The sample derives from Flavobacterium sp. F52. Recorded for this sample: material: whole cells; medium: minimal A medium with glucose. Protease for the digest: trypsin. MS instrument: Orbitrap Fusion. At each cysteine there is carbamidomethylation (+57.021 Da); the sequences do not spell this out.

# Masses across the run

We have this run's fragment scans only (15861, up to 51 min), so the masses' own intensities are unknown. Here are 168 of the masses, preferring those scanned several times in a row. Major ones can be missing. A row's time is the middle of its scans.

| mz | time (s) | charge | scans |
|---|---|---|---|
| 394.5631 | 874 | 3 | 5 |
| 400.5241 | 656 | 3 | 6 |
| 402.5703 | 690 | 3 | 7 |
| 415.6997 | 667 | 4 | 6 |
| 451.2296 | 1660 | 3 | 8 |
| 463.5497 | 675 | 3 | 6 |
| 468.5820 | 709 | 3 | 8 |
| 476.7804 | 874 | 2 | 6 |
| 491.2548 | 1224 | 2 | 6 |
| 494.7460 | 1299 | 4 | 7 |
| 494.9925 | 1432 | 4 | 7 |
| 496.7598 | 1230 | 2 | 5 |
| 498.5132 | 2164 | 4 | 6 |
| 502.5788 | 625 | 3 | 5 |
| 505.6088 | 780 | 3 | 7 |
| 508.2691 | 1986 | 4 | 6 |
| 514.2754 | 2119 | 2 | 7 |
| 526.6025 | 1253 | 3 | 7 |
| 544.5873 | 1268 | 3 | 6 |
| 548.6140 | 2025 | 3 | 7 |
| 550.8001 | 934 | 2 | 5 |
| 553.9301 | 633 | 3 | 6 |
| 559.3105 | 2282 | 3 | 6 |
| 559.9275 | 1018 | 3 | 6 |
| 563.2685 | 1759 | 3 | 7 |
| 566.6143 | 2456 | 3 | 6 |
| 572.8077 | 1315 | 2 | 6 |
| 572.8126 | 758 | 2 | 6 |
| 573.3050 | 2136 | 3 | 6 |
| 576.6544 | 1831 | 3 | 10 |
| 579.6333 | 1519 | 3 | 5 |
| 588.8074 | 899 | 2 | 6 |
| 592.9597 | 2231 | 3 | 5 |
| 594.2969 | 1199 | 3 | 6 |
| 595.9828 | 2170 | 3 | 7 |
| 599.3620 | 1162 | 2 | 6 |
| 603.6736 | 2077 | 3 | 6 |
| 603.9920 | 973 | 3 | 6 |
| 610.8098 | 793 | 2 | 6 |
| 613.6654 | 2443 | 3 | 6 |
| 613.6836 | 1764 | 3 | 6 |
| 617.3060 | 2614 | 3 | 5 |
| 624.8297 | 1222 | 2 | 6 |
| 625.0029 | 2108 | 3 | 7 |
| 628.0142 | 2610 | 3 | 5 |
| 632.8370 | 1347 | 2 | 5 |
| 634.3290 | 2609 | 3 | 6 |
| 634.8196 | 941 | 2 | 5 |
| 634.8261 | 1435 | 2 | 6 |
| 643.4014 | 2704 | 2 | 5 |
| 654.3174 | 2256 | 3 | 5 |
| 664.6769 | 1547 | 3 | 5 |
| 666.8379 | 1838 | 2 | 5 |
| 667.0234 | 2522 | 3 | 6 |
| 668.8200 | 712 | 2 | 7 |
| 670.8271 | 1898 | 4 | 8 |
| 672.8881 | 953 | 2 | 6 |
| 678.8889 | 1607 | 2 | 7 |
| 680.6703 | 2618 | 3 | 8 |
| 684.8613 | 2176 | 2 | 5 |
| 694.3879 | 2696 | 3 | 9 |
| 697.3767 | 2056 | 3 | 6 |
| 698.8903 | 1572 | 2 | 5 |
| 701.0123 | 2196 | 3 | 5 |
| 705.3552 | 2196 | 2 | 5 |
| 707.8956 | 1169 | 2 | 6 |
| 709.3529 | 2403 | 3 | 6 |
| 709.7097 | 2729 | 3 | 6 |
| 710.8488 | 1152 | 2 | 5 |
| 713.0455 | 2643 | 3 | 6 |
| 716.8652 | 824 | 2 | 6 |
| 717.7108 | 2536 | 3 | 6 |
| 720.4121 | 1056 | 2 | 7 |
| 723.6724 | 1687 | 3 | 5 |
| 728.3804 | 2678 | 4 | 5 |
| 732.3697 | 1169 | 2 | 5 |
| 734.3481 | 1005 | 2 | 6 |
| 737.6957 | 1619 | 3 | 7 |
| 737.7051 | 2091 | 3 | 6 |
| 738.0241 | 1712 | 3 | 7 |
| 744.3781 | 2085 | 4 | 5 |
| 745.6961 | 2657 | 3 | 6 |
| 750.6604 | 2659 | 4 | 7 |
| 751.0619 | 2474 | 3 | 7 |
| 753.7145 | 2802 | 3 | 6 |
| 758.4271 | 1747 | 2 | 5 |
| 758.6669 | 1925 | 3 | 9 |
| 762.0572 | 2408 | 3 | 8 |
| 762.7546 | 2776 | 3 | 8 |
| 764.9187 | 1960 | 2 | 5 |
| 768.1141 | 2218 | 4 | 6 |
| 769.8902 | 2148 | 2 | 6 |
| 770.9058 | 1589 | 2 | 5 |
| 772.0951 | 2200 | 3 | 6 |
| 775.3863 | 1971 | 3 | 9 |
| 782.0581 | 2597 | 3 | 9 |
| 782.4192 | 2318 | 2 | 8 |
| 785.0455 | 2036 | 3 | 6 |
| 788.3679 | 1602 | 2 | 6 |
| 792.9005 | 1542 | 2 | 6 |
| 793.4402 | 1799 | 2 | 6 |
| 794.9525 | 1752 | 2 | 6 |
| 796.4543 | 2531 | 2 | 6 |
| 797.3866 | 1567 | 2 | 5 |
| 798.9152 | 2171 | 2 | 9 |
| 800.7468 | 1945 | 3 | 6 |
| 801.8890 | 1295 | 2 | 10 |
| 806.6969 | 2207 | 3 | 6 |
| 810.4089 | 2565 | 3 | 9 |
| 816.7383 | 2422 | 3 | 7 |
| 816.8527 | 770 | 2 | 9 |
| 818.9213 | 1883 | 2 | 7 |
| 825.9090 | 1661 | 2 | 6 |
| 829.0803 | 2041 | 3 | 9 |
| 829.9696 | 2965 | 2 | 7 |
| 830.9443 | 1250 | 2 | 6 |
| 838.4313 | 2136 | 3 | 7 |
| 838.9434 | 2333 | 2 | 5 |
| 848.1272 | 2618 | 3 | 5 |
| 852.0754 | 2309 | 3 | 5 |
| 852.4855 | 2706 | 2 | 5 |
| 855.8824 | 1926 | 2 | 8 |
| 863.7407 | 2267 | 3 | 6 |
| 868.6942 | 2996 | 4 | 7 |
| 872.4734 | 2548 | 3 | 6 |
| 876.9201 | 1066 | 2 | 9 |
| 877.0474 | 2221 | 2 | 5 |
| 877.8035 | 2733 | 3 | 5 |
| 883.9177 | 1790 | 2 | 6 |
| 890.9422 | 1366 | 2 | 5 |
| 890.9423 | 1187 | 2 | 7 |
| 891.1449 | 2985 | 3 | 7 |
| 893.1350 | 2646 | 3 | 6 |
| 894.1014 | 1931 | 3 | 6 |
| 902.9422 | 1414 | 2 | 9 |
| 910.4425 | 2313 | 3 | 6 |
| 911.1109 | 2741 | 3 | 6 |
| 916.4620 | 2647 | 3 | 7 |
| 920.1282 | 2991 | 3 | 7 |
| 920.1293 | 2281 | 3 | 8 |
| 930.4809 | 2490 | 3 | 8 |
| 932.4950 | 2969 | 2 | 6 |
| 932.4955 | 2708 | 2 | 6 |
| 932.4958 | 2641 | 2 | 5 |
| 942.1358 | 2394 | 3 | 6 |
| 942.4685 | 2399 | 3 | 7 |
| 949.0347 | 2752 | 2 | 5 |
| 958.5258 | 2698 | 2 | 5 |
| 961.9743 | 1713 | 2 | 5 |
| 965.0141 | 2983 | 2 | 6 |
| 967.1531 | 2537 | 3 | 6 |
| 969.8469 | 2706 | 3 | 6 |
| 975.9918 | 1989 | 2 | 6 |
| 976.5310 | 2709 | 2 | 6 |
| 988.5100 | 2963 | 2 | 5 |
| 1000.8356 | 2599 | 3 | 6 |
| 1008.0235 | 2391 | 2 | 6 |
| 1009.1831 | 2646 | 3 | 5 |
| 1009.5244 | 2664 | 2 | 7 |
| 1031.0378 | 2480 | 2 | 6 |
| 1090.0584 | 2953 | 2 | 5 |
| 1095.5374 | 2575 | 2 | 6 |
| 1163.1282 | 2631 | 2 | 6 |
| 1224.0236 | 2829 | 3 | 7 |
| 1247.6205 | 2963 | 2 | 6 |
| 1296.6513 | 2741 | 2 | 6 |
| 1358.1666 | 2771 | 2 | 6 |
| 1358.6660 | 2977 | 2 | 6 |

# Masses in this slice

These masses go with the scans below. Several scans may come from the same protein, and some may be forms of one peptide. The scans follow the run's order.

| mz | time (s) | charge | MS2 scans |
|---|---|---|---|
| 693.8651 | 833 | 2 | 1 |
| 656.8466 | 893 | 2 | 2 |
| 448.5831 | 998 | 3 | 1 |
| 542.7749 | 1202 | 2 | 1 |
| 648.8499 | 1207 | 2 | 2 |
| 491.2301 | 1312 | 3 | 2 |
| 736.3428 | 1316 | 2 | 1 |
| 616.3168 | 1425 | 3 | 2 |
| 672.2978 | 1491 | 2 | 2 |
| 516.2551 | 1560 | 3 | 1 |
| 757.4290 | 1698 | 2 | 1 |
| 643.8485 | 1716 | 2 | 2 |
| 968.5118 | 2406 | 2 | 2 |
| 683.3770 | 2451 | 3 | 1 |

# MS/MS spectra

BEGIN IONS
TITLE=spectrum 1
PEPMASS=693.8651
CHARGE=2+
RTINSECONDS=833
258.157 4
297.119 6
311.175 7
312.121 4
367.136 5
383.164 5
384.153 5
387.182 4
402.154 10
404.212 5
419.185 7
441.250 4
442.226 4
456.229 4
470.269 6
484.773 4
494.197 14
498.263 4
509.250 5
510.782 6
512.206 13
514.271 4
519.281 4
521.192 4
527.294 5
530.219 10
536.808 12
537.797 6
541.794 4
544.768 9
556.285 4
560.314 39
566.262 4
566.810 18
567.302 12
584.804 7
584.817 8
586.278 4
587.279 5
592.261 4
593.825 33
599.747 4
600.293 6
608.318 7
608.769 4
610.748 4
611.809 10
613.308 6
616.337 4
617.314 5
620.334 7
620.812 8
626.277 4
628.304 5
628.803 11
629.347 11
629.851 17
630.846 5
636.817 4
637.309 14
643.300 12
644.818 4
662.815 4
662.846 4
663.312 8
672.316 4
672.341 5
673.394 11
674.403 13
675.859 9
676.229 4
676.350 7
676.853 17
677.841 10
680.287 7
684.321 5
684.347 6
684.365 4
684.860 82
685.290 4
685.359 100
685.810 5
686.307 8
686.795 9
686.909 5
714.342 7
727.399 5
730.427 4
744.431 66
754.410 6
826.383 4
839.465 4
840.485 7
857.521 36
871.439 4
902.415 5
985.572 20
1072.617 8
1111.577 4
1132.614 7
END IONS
Labelled peaks: 404.212 (y3), 560.314 (y4), 673.394 (y5), 744.431 (y6), 857.521 (y7), 985.572 (y8), 1072.617 (y9), 536.808 (y9++), 593.825 (y10++), 629.347 (y11++), 402.154 (b4), 530.219 (b5), 643.300 (b6), 714.342 (b7), 1111.577 (b10), 556.285 (b10++), 620.812 (b11++), 387.182 (y3-NH3), 727.399 (y6-NH3), 840.485 (y7-NH3), 484.773 (y8-NH3++), 584.817 (y10-H2O++), 620.334 (y11-H2O++), 297.119 (b3-H2O), 384.153 (b4-H2O), 512.206 (b5-H2O), 626.277 (b6-NH3), 611.809 (b11-H2O++), 684.860 (p-H2O++), 685.359 (p-NH3++), 527.294 (IRQE internal), 629.851 (y11++ M+1)
Suggested sequence: EANSQLAIRQEK
How sure: 0.99
Runners-up: none found
From: DnaK suppressor protein (yocK, A0A1G5CMW6, Flavobacterium anhuiense)

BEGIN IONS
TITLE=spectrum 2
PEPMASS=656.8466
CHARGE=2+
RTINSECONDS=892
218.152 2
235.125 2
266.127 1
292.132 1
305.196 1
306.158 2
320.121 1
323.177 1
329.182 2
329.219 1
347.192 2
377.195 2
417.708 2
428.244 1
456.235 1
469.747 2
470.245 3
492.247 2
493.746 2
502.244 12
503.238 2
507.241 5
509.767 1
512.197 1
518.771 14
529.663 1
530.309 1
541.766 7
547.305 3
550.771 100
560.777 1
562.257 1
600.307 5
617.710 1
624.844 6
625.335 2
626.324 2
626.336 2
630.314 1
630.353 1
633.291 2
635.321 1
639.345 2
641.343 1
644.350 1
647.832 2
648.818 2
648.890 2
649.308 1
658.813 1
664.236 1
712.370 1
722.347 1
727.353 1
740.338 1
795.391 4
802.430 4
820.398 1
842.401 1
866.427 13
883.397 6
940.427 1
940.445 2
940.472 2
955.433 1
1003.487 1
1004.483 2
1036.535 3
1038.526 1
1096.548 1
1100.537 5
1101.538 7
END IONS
Labelled peaks: 218.152 (y2), 347.192 (y3), 547.305 (y5), 795.391 (y7), 866.427 (y8), 1003.487 (y9), 502.244 (y9++), 1100.537 (y10), 550.771 (y10++), 600.307 (y11++), 329.182 (y3-H2O), 802.430 (y8-CH4SO), 470.245 (y9-CH4SO++), 1036.535 (y10-CH4SO), 518.771 (y10-CH4SO++), 541.766 (y10-H2O++), 306.158 (PHA internal), 1101.538 (y10 M+1)
Suggested sequence: IVPHATM[Oxidation]SIEAK
How sure: 0.65
Runners-up: LVPHATM[Oxidation]SIEAK (confidence 0.30)
From: DnaK suppressor protein (yocK, A0A1G5CMW6, Flavobacterium anhuiense)

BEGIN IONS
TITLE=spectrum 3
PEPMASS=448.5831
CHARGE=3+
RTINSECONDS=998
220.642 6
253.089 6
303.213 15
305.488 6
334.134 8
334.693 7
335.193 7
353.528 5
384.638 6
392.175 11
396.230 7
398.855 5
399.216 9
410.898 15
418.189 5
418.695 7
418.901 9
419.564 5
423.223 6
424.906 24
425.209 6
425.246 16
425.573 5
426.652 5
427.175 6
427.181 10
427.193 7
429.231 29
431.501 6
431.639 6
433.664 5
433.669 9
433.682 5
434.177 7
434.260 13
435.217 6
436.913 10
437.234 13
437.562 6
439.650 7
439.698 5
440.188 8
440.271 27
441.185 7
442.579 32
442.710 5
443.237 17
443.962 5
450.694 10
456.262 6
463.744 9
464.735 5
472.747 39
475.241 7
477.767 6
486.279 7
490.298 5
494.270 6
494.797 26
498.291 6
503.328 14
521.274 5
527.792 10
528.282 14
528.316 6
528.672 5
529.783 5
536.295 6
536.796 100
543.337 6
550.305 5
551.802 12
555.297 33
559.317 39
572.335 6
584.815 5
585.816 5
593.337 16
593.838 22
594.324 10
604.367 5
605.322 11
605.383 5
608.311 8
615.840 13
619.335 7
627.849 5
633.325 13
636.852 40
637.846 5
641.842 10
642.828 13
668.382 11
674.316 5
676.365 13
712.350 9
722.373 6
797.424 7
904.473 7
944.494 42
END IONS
Labelled peaks: 303.213 (y2), 440.271 (y3), 220.642 (y3++), 555.297 (y4), 668.382 (y5), 334.693 (y5++), 797.424 (y6), 399.216 (y6++), 944.494 (y7), 472.747 (y7++), 536.796 (y8++), 593.337 (y9++), 636.852 (y10++), 424.906 (y10+++), 676.365 (b6), 904.473 (b8), 521.274 (b9++), 463.744 (y7-H2O++), 527.792 (y8-H2O++), 528.282 (y8-NH3++), 627.849 (y10-H2O++), 442.579 (p-H2O+++), 494.270 (LDHK internal), 593.838 (y9++ M+1)
Suggested sequence: ASIKFELDHKR
How sure: 0.99
Runners-up: none found

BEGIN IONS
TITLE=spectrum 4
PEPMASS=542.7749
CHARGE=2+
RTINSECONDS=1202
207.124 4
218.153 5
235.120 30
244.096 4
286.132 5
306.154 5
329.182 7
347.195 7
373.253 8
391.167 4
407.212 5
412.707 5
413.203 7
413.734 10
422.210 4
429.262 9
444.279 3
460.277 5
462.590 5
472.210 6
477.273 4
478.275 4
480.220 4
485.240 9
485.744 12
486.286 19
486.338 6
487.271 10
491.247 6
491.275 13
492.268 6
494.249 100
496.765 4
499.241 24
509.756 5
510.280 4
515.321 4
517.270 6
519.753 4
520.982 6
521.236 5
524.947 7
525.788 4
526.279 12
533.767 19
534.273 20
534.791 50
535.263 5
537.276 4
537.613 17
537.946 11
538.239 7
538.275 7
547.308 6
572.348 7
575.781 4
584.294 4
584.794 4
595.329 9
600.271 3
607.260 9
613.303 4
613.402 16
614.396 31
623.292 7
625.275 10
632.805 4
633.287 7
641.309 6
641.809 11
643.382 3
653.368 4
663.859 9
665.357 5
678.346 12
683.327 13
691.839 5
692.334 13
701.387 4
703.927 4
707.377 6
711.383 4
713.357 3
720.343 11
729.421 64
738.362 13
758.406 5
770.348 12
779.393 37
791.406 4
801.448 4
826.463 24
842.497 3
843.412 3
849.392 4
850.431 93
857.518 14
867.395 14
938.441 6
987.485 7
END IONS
Labelled peaks: 218.153 (y2), 347.195 (y3), 460.277 (y4), 547.308 (y5), 678.346 (y6), 779.393 (y7), 850.431 (y8), 987.485 (y9), 494.249 (y9++), 235.120 (b2), 306.154 (b3), 538.239 (b5), 625.275 (b6), 738.362 (b7), 867.395 (b8), 938.441 (b9), 329.182 (y3-H2O), 485.240 (y9-H2O++), 485.744 (y9-NH3++), 607.260 (b6-H2O), 720.343 (b7-H2O), 849.392 (b8-H2O), 207.124 (a2), 533.767 (p-H2O++), 534.273 (p-NH3++), 391.167 (ATMS internal)
Suggested sequence: PHATMSIEAK
How sure: 0.99
Runners-up: none found
From: DnaK suppressor protein (yocK, A0A1G5CMW6, Flavobacterium anhuiense)

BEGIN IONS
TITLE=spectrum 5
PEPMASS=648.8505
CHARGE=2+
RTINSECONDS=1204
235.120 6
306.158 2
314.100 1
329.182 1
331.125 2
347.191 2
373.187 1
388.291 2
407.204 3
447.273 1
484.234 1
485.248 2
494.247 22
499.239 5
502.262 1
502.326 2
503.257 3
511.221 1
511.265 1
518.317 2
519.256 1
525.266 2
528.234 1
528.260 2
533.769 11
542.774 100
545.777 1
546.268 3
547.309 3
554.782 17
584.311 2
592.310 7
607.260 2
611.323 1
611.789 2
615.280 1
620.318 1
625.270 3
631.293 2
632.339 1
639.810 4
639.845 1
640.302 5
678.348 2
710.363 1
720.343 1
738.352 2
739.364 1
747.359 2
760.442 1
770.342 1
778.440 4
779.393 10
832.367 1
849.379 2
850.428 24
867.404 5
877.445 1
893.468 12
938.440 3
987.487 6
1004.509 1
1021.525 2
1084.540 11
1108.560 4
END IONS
Compared with scan 4, the neutral mass is about 212.15 Da heavier. Shared peaks include that scan's y3, y5, y6, y7, y8, y9 and y9++. Moved by the same mass: scan 4's b2 to 447.273 (b4 here).
Labelled peaks: 347.191 (y3), 547.309 (y5), 678.348 (y6), 779.393 (y7), 850.428 (y8), 987.487 (y9), 494.247 (y9++), 1084.540 (y10), 542.774 (y10++), 592.310 (y11++), 447.273 (b4), 329.182 (y3-H2O), 485.248 (y9-H2O++), 533.769 (y10-H2O++), 639.845 (p-H2O++), 235.120 (PH internal), 407.204 (PHAT internal), 625.270 (PHATMS internal)
Suggested sequence: IVPHATMSIEAK
How sure: 0.65
Runners-up: LVPHATMSIEAK (confidence 0.30)
From: DnaK suppressor protein (yocK, A0A1G5CMW6, Flavobacterium anhuiense)

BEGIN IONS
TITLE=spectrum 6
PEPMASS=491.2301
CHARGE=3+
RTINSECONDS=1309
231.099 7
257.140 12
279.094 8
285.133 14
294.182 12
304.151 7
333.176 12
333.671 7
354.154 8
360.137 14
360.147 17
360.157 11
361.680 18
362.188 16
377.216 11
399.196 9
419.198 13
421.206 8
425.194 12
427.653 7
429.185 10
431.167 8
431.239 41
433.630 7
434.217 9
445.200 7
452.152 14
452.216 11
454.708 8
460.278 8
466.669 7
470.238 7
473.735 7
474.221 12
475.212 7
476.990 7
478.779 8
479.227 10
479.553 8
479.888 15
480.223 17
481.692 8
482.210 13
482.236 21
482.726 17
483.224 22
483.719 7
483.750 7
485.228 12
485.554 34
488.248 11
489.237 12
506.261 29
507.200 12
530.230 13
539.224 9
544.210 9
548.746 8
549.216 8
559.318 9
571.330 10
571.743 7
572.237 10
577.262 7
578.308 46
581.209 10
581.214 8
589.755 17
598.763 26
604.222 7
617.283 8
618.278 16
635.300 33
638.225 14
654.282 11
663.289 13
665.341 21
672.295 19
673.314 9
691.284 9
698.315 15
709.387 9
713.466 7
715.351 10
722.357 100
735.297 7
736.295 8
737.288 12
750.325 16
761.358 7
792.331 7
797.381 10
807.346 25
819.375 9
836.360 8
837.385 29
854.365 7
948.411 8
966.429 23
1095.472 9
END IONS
Labelled peaks: 294.182 (y2), 431.239 (y3), 578.308 (y4), 665.341 (y5), 333.176 (y5++), 722.357 (y6), 361.680 (y6++), 837.385 (y7), 419.198 (y7++), 966.429 (y8), 483.719 (y8++), 1095.472 (y9), 598.763 (y10++), 672.295 (y11++), 377.216 (b3), 506.261 (b4), 635.300 (b5), 750.325 (b6), 807.346 (b7), 589.755 (b10++), 663.289 (b11++), 819.375 (y7-H2O), 948.411 (y8-H2O), 475.212 (y8-NH3++), 488.248 (b4-H2O), 489.237 (b4-NH3), 617.283 (b5-H2O), 618.278 (b5-NH3), 654.282 (b11-H2O++), 485.228 (p-H2O+++), 485.554 (p-NH3+++), 257.140 (FH-CO internal), 285.133 (FH internal), 360.137 (TEE internal), 429.185 (GSFH internal)
Suggested sequence: KFTEEDGSFHFK
How sure: 0.99
Runners-up: none found
From: DNA-binding protein (BB050_00445, A0AAC9CWY9, Flavobacterium anhuiense)

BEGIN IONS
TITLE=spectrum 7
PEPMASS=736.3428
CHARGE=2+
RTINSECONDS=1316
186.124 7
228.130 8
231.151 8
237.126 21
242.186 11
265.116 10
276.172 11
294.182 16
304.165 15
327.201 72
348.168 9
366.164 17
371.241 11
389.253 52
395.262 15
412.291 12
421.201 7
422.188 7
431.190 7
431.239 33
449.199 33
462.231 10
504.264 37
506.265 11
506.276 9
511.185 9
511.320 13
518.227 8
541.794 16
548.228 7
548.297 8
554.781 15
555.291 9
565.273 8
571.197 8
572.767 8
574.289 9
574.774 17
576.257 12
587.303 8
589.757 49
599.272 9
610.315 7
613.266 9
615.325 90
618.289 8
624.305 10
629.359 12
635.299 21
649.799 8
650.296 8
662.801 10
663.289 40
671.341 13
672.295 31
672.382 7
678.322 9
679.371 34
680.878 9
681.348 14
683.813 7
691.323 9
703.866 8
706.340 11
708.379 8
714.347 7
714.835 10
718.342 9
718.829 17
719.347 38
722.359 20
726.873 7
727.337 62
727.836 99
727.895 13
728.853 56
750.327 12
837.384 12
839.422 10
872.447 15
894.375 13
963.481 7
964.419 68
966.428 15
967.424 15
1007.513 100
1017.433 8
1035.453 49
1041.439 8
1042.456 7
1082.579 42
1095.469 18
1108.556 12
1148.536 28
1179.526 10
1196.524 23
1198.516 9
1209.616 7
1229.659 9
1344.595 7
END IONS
Same neutral mass as scan 6, in a different charge state and at about the same time. Shared peaks include scan 6's b11++, y2, y3, y6, y7, y8, y9 and y11++.
Labelled peaks: 294.182 (y2), 431.239 (y3), 722.359 (y6), 837.384 (y7), 966.428 (y8), 1095.469 (y9), 1196.524 (y10), 672.295 (y11++), 276.172 (b2), 506.265 (b4), 635.299 (b5), 750.327 (b6), 894.375 (b8), 1041.439 (b9), 589.757 (b10++), 663.289 (b11++), 727.337 (p-H2O++), 727.836 (p-NH3++), 967.424 (y8 M+1)
Suggested sequence: KFTEEDGSFHFK
How sure: 0.99
Runners-up: none found
From: DNA-binding protein (BB050_00445, A0AAC9CWY9, Flavobacterium anhuiense)
Likely interfering peptide: IKFPINEPAEGKK, 2+, precursor 735.91. Ions: 242.186 (b2), 389.253 (b3), 629.359 (y6), 872.447 (y8), 1082.579 (y10)

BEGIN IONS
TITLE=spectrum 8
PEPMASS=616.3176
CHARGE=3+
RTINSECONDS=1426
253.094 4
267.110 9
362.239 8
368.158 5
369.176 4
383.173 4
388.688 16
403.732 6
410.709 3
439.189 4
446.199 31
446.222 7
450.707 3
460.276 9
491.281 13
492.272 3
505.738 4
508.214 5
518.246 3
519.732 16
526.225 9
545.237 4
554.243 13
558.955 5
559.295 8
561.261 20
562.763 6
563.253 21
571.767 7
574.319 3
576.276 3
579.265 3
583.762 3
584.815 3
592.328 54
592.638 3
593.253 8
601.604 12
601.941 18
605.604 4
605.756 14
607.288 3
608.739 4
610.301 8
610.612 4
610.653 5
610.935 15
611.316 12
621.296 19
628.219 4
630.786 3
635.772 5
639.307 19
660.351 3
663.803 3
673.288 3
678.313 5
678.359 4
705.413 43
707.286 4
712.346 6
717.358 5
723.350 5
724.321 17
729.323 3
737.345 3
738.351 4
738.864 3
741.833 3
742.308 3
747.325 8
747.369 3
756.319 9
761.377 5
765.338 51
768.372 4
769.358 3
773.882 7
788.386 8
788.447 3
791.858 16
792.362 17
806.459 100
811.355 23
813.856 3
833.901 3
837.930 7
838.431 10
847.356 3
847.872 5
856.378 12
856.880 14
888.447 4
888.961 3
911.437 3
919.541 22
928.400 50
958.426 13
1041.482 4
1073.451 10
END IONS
Labelled peaks: 362.239 (y3), 491.281 (y4), 592.328 (y5), 705.413 (y6), 806.459 (y7), 403.732 (y7++), 919.541 (y8), 460.276 (y8++), 773.882 (y13++), 837.930 (y14++), 558.955 (y14+++), 888.447 (y15++), 592.638 (y15+++), 765.338 (b7), 383.173 (b7++), 928.400 (b8), 1041.482 (b9), 571.767 (b10++), 574.319 (y5-H2O), 788.447 (y7-H2O), 747.325 (b7-H2O), 562.763 (b10-H2O++), 563.253 (b10-NH3++), 737.345 (a7), 446.222 (TESK internal), 559.295 (y14+++ M+1), 838.431 (y14++ M+1)
Suggested sequence: ATKADDYYITITESKK
How sure: 0.99
Runners-up: none found
From: DNA-binding protein (BB050_00445, A0AAC9CWY9, Flavobacterium anhuiense)

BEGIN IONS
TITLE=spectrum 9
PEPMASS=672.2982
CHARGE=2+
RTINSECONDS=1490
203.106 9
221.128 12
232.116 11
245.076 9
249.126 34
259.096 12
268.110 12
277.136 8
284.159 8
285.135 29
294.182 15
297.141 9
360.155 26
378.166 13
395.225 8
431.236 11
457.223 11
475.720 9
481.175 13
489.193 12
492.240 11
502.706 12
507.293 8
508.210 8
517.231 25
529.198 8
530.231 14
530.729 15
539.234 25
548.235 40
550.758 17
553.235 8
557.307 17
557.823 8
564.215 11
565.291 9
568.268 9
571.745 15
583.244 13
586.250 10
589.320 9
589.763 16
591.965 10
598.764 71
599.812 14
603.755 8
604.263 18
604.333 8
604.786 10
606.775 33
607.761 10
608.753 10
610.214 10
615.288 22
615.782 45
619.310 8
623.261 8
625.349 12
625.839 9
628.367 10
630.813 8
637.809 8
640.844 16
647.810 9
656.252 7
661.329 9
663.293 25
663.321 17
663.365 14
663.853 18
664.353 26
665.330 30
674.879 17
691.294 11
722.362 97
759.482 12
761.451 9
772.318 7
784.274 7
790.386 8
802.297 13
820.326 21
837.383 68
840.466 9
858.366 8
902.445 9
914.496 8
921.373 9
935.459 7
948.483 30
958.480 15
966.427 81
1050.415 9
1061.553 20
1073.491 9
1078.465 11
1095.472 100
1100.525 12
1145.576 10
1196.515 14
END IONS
Relative to scan 6, this peptide measures about 128.09 Da lighter. The peaks in common include that scan's y2, y3, y5, y6, y7, y8, y9 and y10++. Moved by the same mass: that scan's b3 to 249.126 (b2 here), b4 to 378.166 (b3 here).
Labelled peaks: 294.182 (y2), 431.236 (y3), 665.330 (y5), 722.362 (y6), 837.383 (y7), 966.427 (y8), 1095.472 (y9), 548.235 (y9++), 1196.515 (y10), 598.764 (y10++), 249.126 (b2), 378.166 (b3), 1050.415 (b9), 1078.465 (y9-NH3), 539.234 (y9-H2O++), 589.763 (y10-H2O++), 360.155 (b3-H2O), 489.193 (b4-H2O), 221.128 (a2), 663.293 (p-H2O++), 245.076 (ED internal), 285.135 (FH internal)
Suggested sequence: FTEEDGSFHFK
How sure: 0.99
Runners-up: none found
From: DNA-binding protein (BB050_00445, A0AAC9CWY9, Flavobacterium anhuiense)

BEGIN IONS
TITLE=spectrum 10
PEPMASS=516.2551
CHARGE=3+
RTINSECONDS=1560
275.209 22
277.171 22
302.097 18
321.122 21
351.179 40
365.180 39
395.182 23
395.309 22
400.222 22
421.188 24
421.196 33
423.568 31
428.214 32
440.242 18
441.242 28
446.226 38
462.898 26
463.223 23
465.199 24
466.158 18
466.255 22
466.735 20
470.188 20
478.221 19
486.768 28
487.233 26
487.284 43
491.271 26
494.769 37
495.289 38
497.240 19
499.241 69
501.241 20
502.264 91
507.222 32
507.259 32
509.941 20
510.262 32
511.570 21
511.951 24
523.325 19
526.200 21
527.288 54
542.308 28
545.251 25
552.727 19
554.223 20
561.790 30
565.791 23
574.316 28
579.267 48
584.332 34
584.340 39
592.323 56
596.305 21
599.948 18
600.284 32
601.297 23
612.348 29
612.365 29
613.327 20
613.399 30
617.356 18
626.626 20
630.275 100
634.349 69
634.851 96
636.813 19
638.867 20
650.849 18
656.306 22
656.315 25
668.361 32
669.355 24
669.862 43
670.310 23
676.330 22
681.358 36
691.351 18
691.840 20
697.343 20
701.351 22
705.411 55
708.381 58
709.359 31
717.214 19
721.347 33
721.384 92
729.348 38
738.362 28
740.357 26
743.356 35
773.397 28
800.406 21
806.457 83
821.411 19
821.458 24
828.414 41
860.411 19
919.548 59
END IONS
Against scan 8, this peptide measures about 300.19 Da lighter. Shared peaks include that scan's y5, y6, y7 and y8. Shifted by that mass, divided by the ion's charge: that scan's y15++ to 738.362 (y12++ here).
Labelled peaks: 275.209 (y2), 592.323 (y5), 705.411 (y6), 806.457 (y7), 919.548 (y8), 738.362 (y12++), 302.097 (b3), 574.316 (y5-H2O), 729.348 (y12-H2O++), 510.262 (p-H2O+++)
Suggested sequence: ADDYYITITESKK
How sure: 0.90
Runners-up: none found
From: DNA-binding protein (BB050_00445, A0AAC9CWY9, Flavobacterium anhuiense)

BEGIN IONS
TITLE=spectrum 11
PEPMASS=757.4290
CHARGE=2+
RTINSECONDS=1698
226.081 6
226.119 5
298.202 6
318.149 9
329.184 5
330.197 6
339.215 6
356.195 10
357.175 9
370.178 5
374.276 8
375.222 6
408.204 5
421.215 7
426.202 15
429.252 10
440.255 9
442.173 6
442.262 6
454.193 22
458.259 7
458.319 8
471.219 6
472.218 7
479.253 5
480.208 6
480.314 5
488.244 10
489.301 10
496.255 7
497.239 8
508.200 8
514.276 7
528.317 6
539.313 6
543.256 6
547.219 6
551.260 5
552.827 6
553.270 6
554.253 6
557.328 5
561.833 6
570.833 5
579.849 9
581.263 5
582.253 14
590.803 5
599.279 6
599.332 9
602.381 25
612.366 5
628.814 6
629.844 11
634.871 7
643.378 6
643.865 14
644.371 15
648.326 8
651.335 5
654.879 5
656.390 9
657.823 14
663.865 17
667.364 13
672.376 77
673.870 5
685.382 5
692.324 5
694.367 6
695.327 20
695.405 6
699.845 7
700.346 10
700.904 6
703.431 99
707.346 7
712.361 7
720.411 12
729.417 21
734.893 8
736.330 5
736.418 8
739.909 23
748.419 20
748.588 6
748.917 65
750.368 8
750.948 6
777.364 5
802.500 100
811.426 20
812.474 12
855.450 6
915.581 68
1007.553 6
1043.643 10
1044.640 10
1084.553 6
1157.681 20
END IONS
Labelled peaks: 374.276 (y3), 489.301 (y4), 602.381 (y5), 703.431 (y6), 802.500 (y7), 915.581 (y8), 1043.643 (y9), 1157.681 (y10), 643.865 (y11++), 672.376 (y12++), 357.175 (b4), 471.219 (b5), 599.279 (b6), 712.361 (b7), 811.426 (b8), 570.833 (y10-NH3++), 663.865 (y12-NH3++), 720.411 (y13-NH3++), 454.193 (b5-NH3), 581.263 (b6-H2O), 582.253 (b6-NH3), 695.327 (b7-NH3), 1007.553 (b10-H2O), 748.419 (p-H2O++), 748.917 (p-NH3++), 442.262 (QLVT internal), 458.259 (TLDK internal), 644.371 (y11++ M+1), 1044.640 (y9 M+1)
Suggested sequence: GLGENQLVTLDKVK
How sure: 0.99
Runners-up: none found
From: Iron-containing alcohol dehydrogenase (NU08_1747, A0A444W0Q6, Flavobacterium anhuiense)

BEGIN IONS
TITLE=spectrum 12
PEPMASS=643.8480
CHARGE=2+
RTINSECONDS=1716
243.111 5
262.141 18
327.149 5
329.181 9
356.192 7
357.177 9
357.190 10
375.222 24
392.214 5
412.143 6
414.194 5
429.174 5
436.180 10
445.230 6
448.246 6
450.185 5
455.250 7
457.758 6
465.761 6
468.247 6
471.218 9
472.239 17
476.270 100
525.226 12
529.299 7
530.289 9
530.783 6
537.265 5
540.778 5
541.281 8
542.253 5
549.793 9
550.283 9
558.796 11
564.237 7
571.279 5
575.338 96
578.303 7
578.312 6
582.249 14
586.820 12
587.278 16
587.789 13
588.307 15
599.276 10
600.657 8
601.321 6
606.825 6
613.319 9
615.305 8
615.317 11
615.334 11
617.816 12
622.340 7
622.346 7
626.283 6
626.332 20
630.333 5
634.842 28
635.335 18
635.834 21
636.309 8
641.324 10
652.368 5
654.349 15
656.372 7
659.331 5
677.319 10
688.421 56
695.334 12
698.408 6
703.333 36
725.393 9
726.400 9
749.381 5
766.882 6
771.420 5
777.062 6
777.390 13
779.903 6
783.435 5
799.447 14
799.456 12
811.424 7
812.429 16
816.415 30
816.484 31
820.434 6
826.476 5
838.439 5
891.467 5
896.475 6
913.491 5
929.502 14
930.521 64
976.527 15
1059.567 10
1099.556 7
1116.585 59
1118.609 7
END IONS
Relative to scan 11, this peptide measures about 227.16 Da lighter. The peaks in common include scan 11's b4, b5, b6 and b8. Shifted by that mass: scan 11's y4 to 262.141 (y2 here), y5 to 375.222 (y3 here), y6 to 476.270 (y4 here), y7 to 575.338 (y5 here), y8 to 688.421 (y6 here).
Labelled peaks: 262.141 (y2), 375.222 (y3), 476.270 (y4), 575.338 (y5), 688.421 (y6), 816.484 (y7), 930.521 (y8), 465.761 (y8++), 1059.567 (y9), 530.289 (y9++), 1116.585 (y10), 558.796 (y10++), 615.334 (y11++), 357.177 (b4), 471.218 (b5), 599.276 (b6), 811.424 (b8), 799.456 (y7-NH3), 913.491 (y8-NH3), 1099.556 (y10-NH3), 549.793 (y10-H2O++), 550.283 (y10-NH3++), 606.825 (y11-NH3++), 582.249 (b6-NH3), 695.334 (b7-NH3), 329.181 (a4), 571.279 (a6), 783.435 (a8), 634.842 (p-H2O++), 635.335 (p-NH3++), 356.192 (NQL internal), 414.194 (LGEN internal), 429.174 (GENQ internal), 635.834 (p-NH3++ M+1)
Suggested sequence: GLGENQLVTLDK
How sure: 0.99
Runners-up: none found
From: Iron-containing alcohol dehydrogenase (NU08_1747, A0A444W0Q6, Flavobacterium anhuiense)

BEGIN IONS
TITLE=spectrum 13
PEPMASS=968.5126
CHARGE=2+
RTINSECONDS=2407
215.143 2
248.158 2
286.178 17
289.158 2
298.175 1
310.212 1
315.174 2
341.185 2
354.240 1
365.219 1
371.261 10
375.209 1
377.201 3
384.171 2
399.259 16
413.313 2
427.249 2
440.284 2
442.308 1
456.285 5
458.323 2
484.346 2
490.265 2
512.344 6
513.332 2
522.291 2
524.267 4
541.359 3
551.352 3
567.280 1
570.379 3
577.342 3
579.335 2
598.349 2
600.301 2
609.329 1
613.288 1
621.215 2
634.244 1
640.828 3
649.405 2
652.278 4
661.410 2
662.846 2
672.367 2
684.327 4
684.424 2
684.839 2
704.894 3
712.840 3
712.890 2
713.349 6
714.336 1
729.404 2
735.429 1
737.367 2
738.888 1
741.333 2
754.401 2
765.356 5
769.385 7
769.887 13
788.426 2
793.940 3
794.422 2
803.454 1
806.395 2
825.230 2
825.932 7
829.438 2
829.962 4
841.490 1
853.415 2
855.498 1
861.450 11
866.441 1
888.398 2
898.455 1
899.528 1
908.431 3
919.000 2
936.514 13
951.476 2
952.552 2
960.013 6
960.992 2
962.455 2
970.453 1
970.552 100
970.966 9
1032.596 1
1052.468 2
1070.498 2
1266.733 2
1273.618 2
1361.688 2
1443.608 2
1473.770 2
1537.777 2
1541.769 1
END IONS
Labelled peaks: 248.158 (y2), 377.201 (y3), 524.267 (y4), 1070.498 (y8), 684.327 (y11++), 712.840 (y12++), 1537.777 (y13), 769.385 (y13++), 825.932 (y14++), 861.450 (y15++), 215.143 (b2), 286.178 (b3), 399.259 (b4), 512.344 (b5), 1052.468 (y8-H2O), 1473.770 (y13-CH4SO), 551.352 (b6-H2O), 735.429 (b8-H2O), 371.261 (a4), 484.346 (a5), 936.514 (p-CH4SO++), 960.013 (p-NH3++), 298.175 (PSL internal), 384.171 (HVM[Oxidation] internal), 769.887 (y13++ M+1)
Suggested sequence: TLAIIGPSLYHVM[Oxidation]FETK
How sure: 0.99
Runners-up: none found
From: Iron-containing alcohol dehydrogenase (NU08_1747, A0A444W0Q6, Flavobacterium anhuiense)

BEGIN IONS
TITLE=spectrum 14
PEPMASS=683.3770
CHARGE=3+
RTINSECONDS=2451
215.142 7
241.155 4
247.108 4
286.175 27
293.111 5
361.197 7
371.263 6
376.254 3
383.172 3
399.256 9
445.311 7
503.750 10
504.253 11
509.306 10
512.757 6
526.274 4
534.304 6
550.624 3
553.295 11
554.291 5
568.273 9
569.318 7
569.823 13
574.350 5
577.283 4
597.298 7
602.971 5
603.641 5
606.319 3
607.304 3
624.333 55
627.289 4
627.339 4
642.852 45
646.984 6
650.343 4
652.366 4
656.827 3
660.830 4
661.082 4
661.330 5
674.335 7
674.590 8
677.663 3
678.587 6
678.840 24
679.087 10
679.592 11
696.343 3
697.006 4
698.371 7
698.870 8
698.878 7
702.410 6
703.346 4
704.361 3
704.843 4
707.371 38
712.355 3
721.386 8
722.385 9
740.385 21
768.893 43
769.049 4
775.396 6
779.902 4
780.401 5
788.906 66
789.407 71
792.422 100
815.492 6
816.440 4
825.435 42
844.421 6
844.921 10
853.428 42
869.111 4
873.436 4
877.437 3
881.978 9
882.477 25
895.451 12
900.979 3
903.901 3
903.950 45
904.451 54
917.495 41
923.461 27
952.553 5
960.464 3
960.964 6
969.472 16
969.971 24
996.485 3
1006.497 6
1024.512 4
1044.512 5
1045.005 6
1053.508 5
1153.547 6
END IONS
Compared with scan 13, the neutral mass is about 112.10 Da heavier. Recurring here: scan 13's b2, b3 and b4. Moved by the same mass, divided by the ion's charge: scan 13's y11++ to 740.385 (y12++ here), y12++ to 768.893 (y13++ here), y13++ to 825.435 (y14++ here), y14++ to 881.978 (y15++ here), y15++ to 917.495 (y16++ here).
Labelled peaks: 376.254 (y3), 652.366 (y5), 882.477 (y7), 740.385 (y12++), 768.893 (y13++), 825.435 (y14++), 881.978 (y15++), 917.495 (y16++), 215.142 (b2), 286.175 (b3), 399.256 (b4), 698.878 (b13++), 816.440 (y14-H2O++), 371.263 (a4)
Suggested sequence: TLAIIGPSLYHVMFETKK
How sure: 0.90
Runners-up: none found
From: Iron-containing alcohol dehydrogenase (NU08_1747, A0A444W0Q6, Flavobacterium anhuiense)
Likely interfering peptide: APLNLDPAMTEYEFANHIQELGKK, 4+, precursor 683.09. Ions: 445.311 (y4), 509.306 (b5), 574.350 (y5), 624.333 (b6), 702.410 (y6), 721.386 (b7), 792.422 (b8), 815.492 (y7), 923.461 (b9), 952.553 (y8), 1024.512 (b10), 1153.547 (b11)

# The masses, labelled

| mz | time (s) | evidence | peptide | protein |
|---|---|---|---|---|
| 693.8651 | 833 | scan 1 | EANSQLAIRQEK | yocK |
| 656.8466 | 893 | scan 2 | IVPHATM[Oxidation]SIEAK (I or L uncertain) | yocK |
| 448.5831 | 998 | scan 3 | ASIKFELDHKR | - |
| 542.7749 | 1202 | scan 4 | PHATMSIEAK | yocK |
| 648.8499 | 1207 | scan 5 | IVPHATMSIEAK (I or L uncertain) | yocK |
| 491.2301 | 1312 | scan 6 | KFTEEDGSFHFK | DNA-binding protein (A0AAC9CWY9) |
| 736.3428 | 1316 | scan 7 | KFTEEDGSFHFK | DNA-binding protein (A0AAC9CWY9) |
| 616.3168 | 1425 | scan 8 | ATKADDYYITITESKK | DNA-binding protein (A0AAC9CWY9) |
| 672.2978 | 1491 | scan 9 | FTEEDGSFHFK | DNA-binding protein (A0AAC9CWY9) |
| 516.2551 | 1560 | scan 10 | ADDYYITITESKK | DNA-binding protein (A0AAC9CWY9) |
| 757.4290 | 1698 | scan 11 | GLGENQLVTLDKVK | Iron-containing alcohol dehydrogenase (A0A444W0Q6) |
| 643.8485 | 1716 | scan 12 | GLGENQLVTLDK | Iron-containing alcohol dehydrogenase (A0A444W0Q6) |
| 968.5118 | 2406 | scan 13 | TLAIIGPSLYHVM[Oxidation]FETK | Iron-containing alcohol dehydrogenase (A0A444W0Q6) |
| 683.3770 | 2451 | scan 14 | TLAIIGPSLYHVMFETKK | Iron-containing alcohol dehydrogenase (A0A444W0Q6) |

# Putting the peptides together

- Scans 1, 2, 4 and 5: 3 peptides of DnaK suppressor protein (yocK, A0A1G5CMW6, Flavobacterium anhuiense). These scans cover residues 66-77 and 111-122 of its 126 residues.
- Scans 6, 7, 8, 9 and 10: 4 peptides of DNA-binding protein (BB050_00445, A0AAC9CWY9, Flavobacterium anhuiense). These scans cover residues 35-61 of its 127 residues.
- Scans 11, 12, 13 and 14: 4 peptides of Iron-containing alcohol dehydrogenase (NU08_1747, A0A444W0Q6, Flavobacterium anhuiense). These scans cover residues 282-299 and 365-378 of its 385 residues.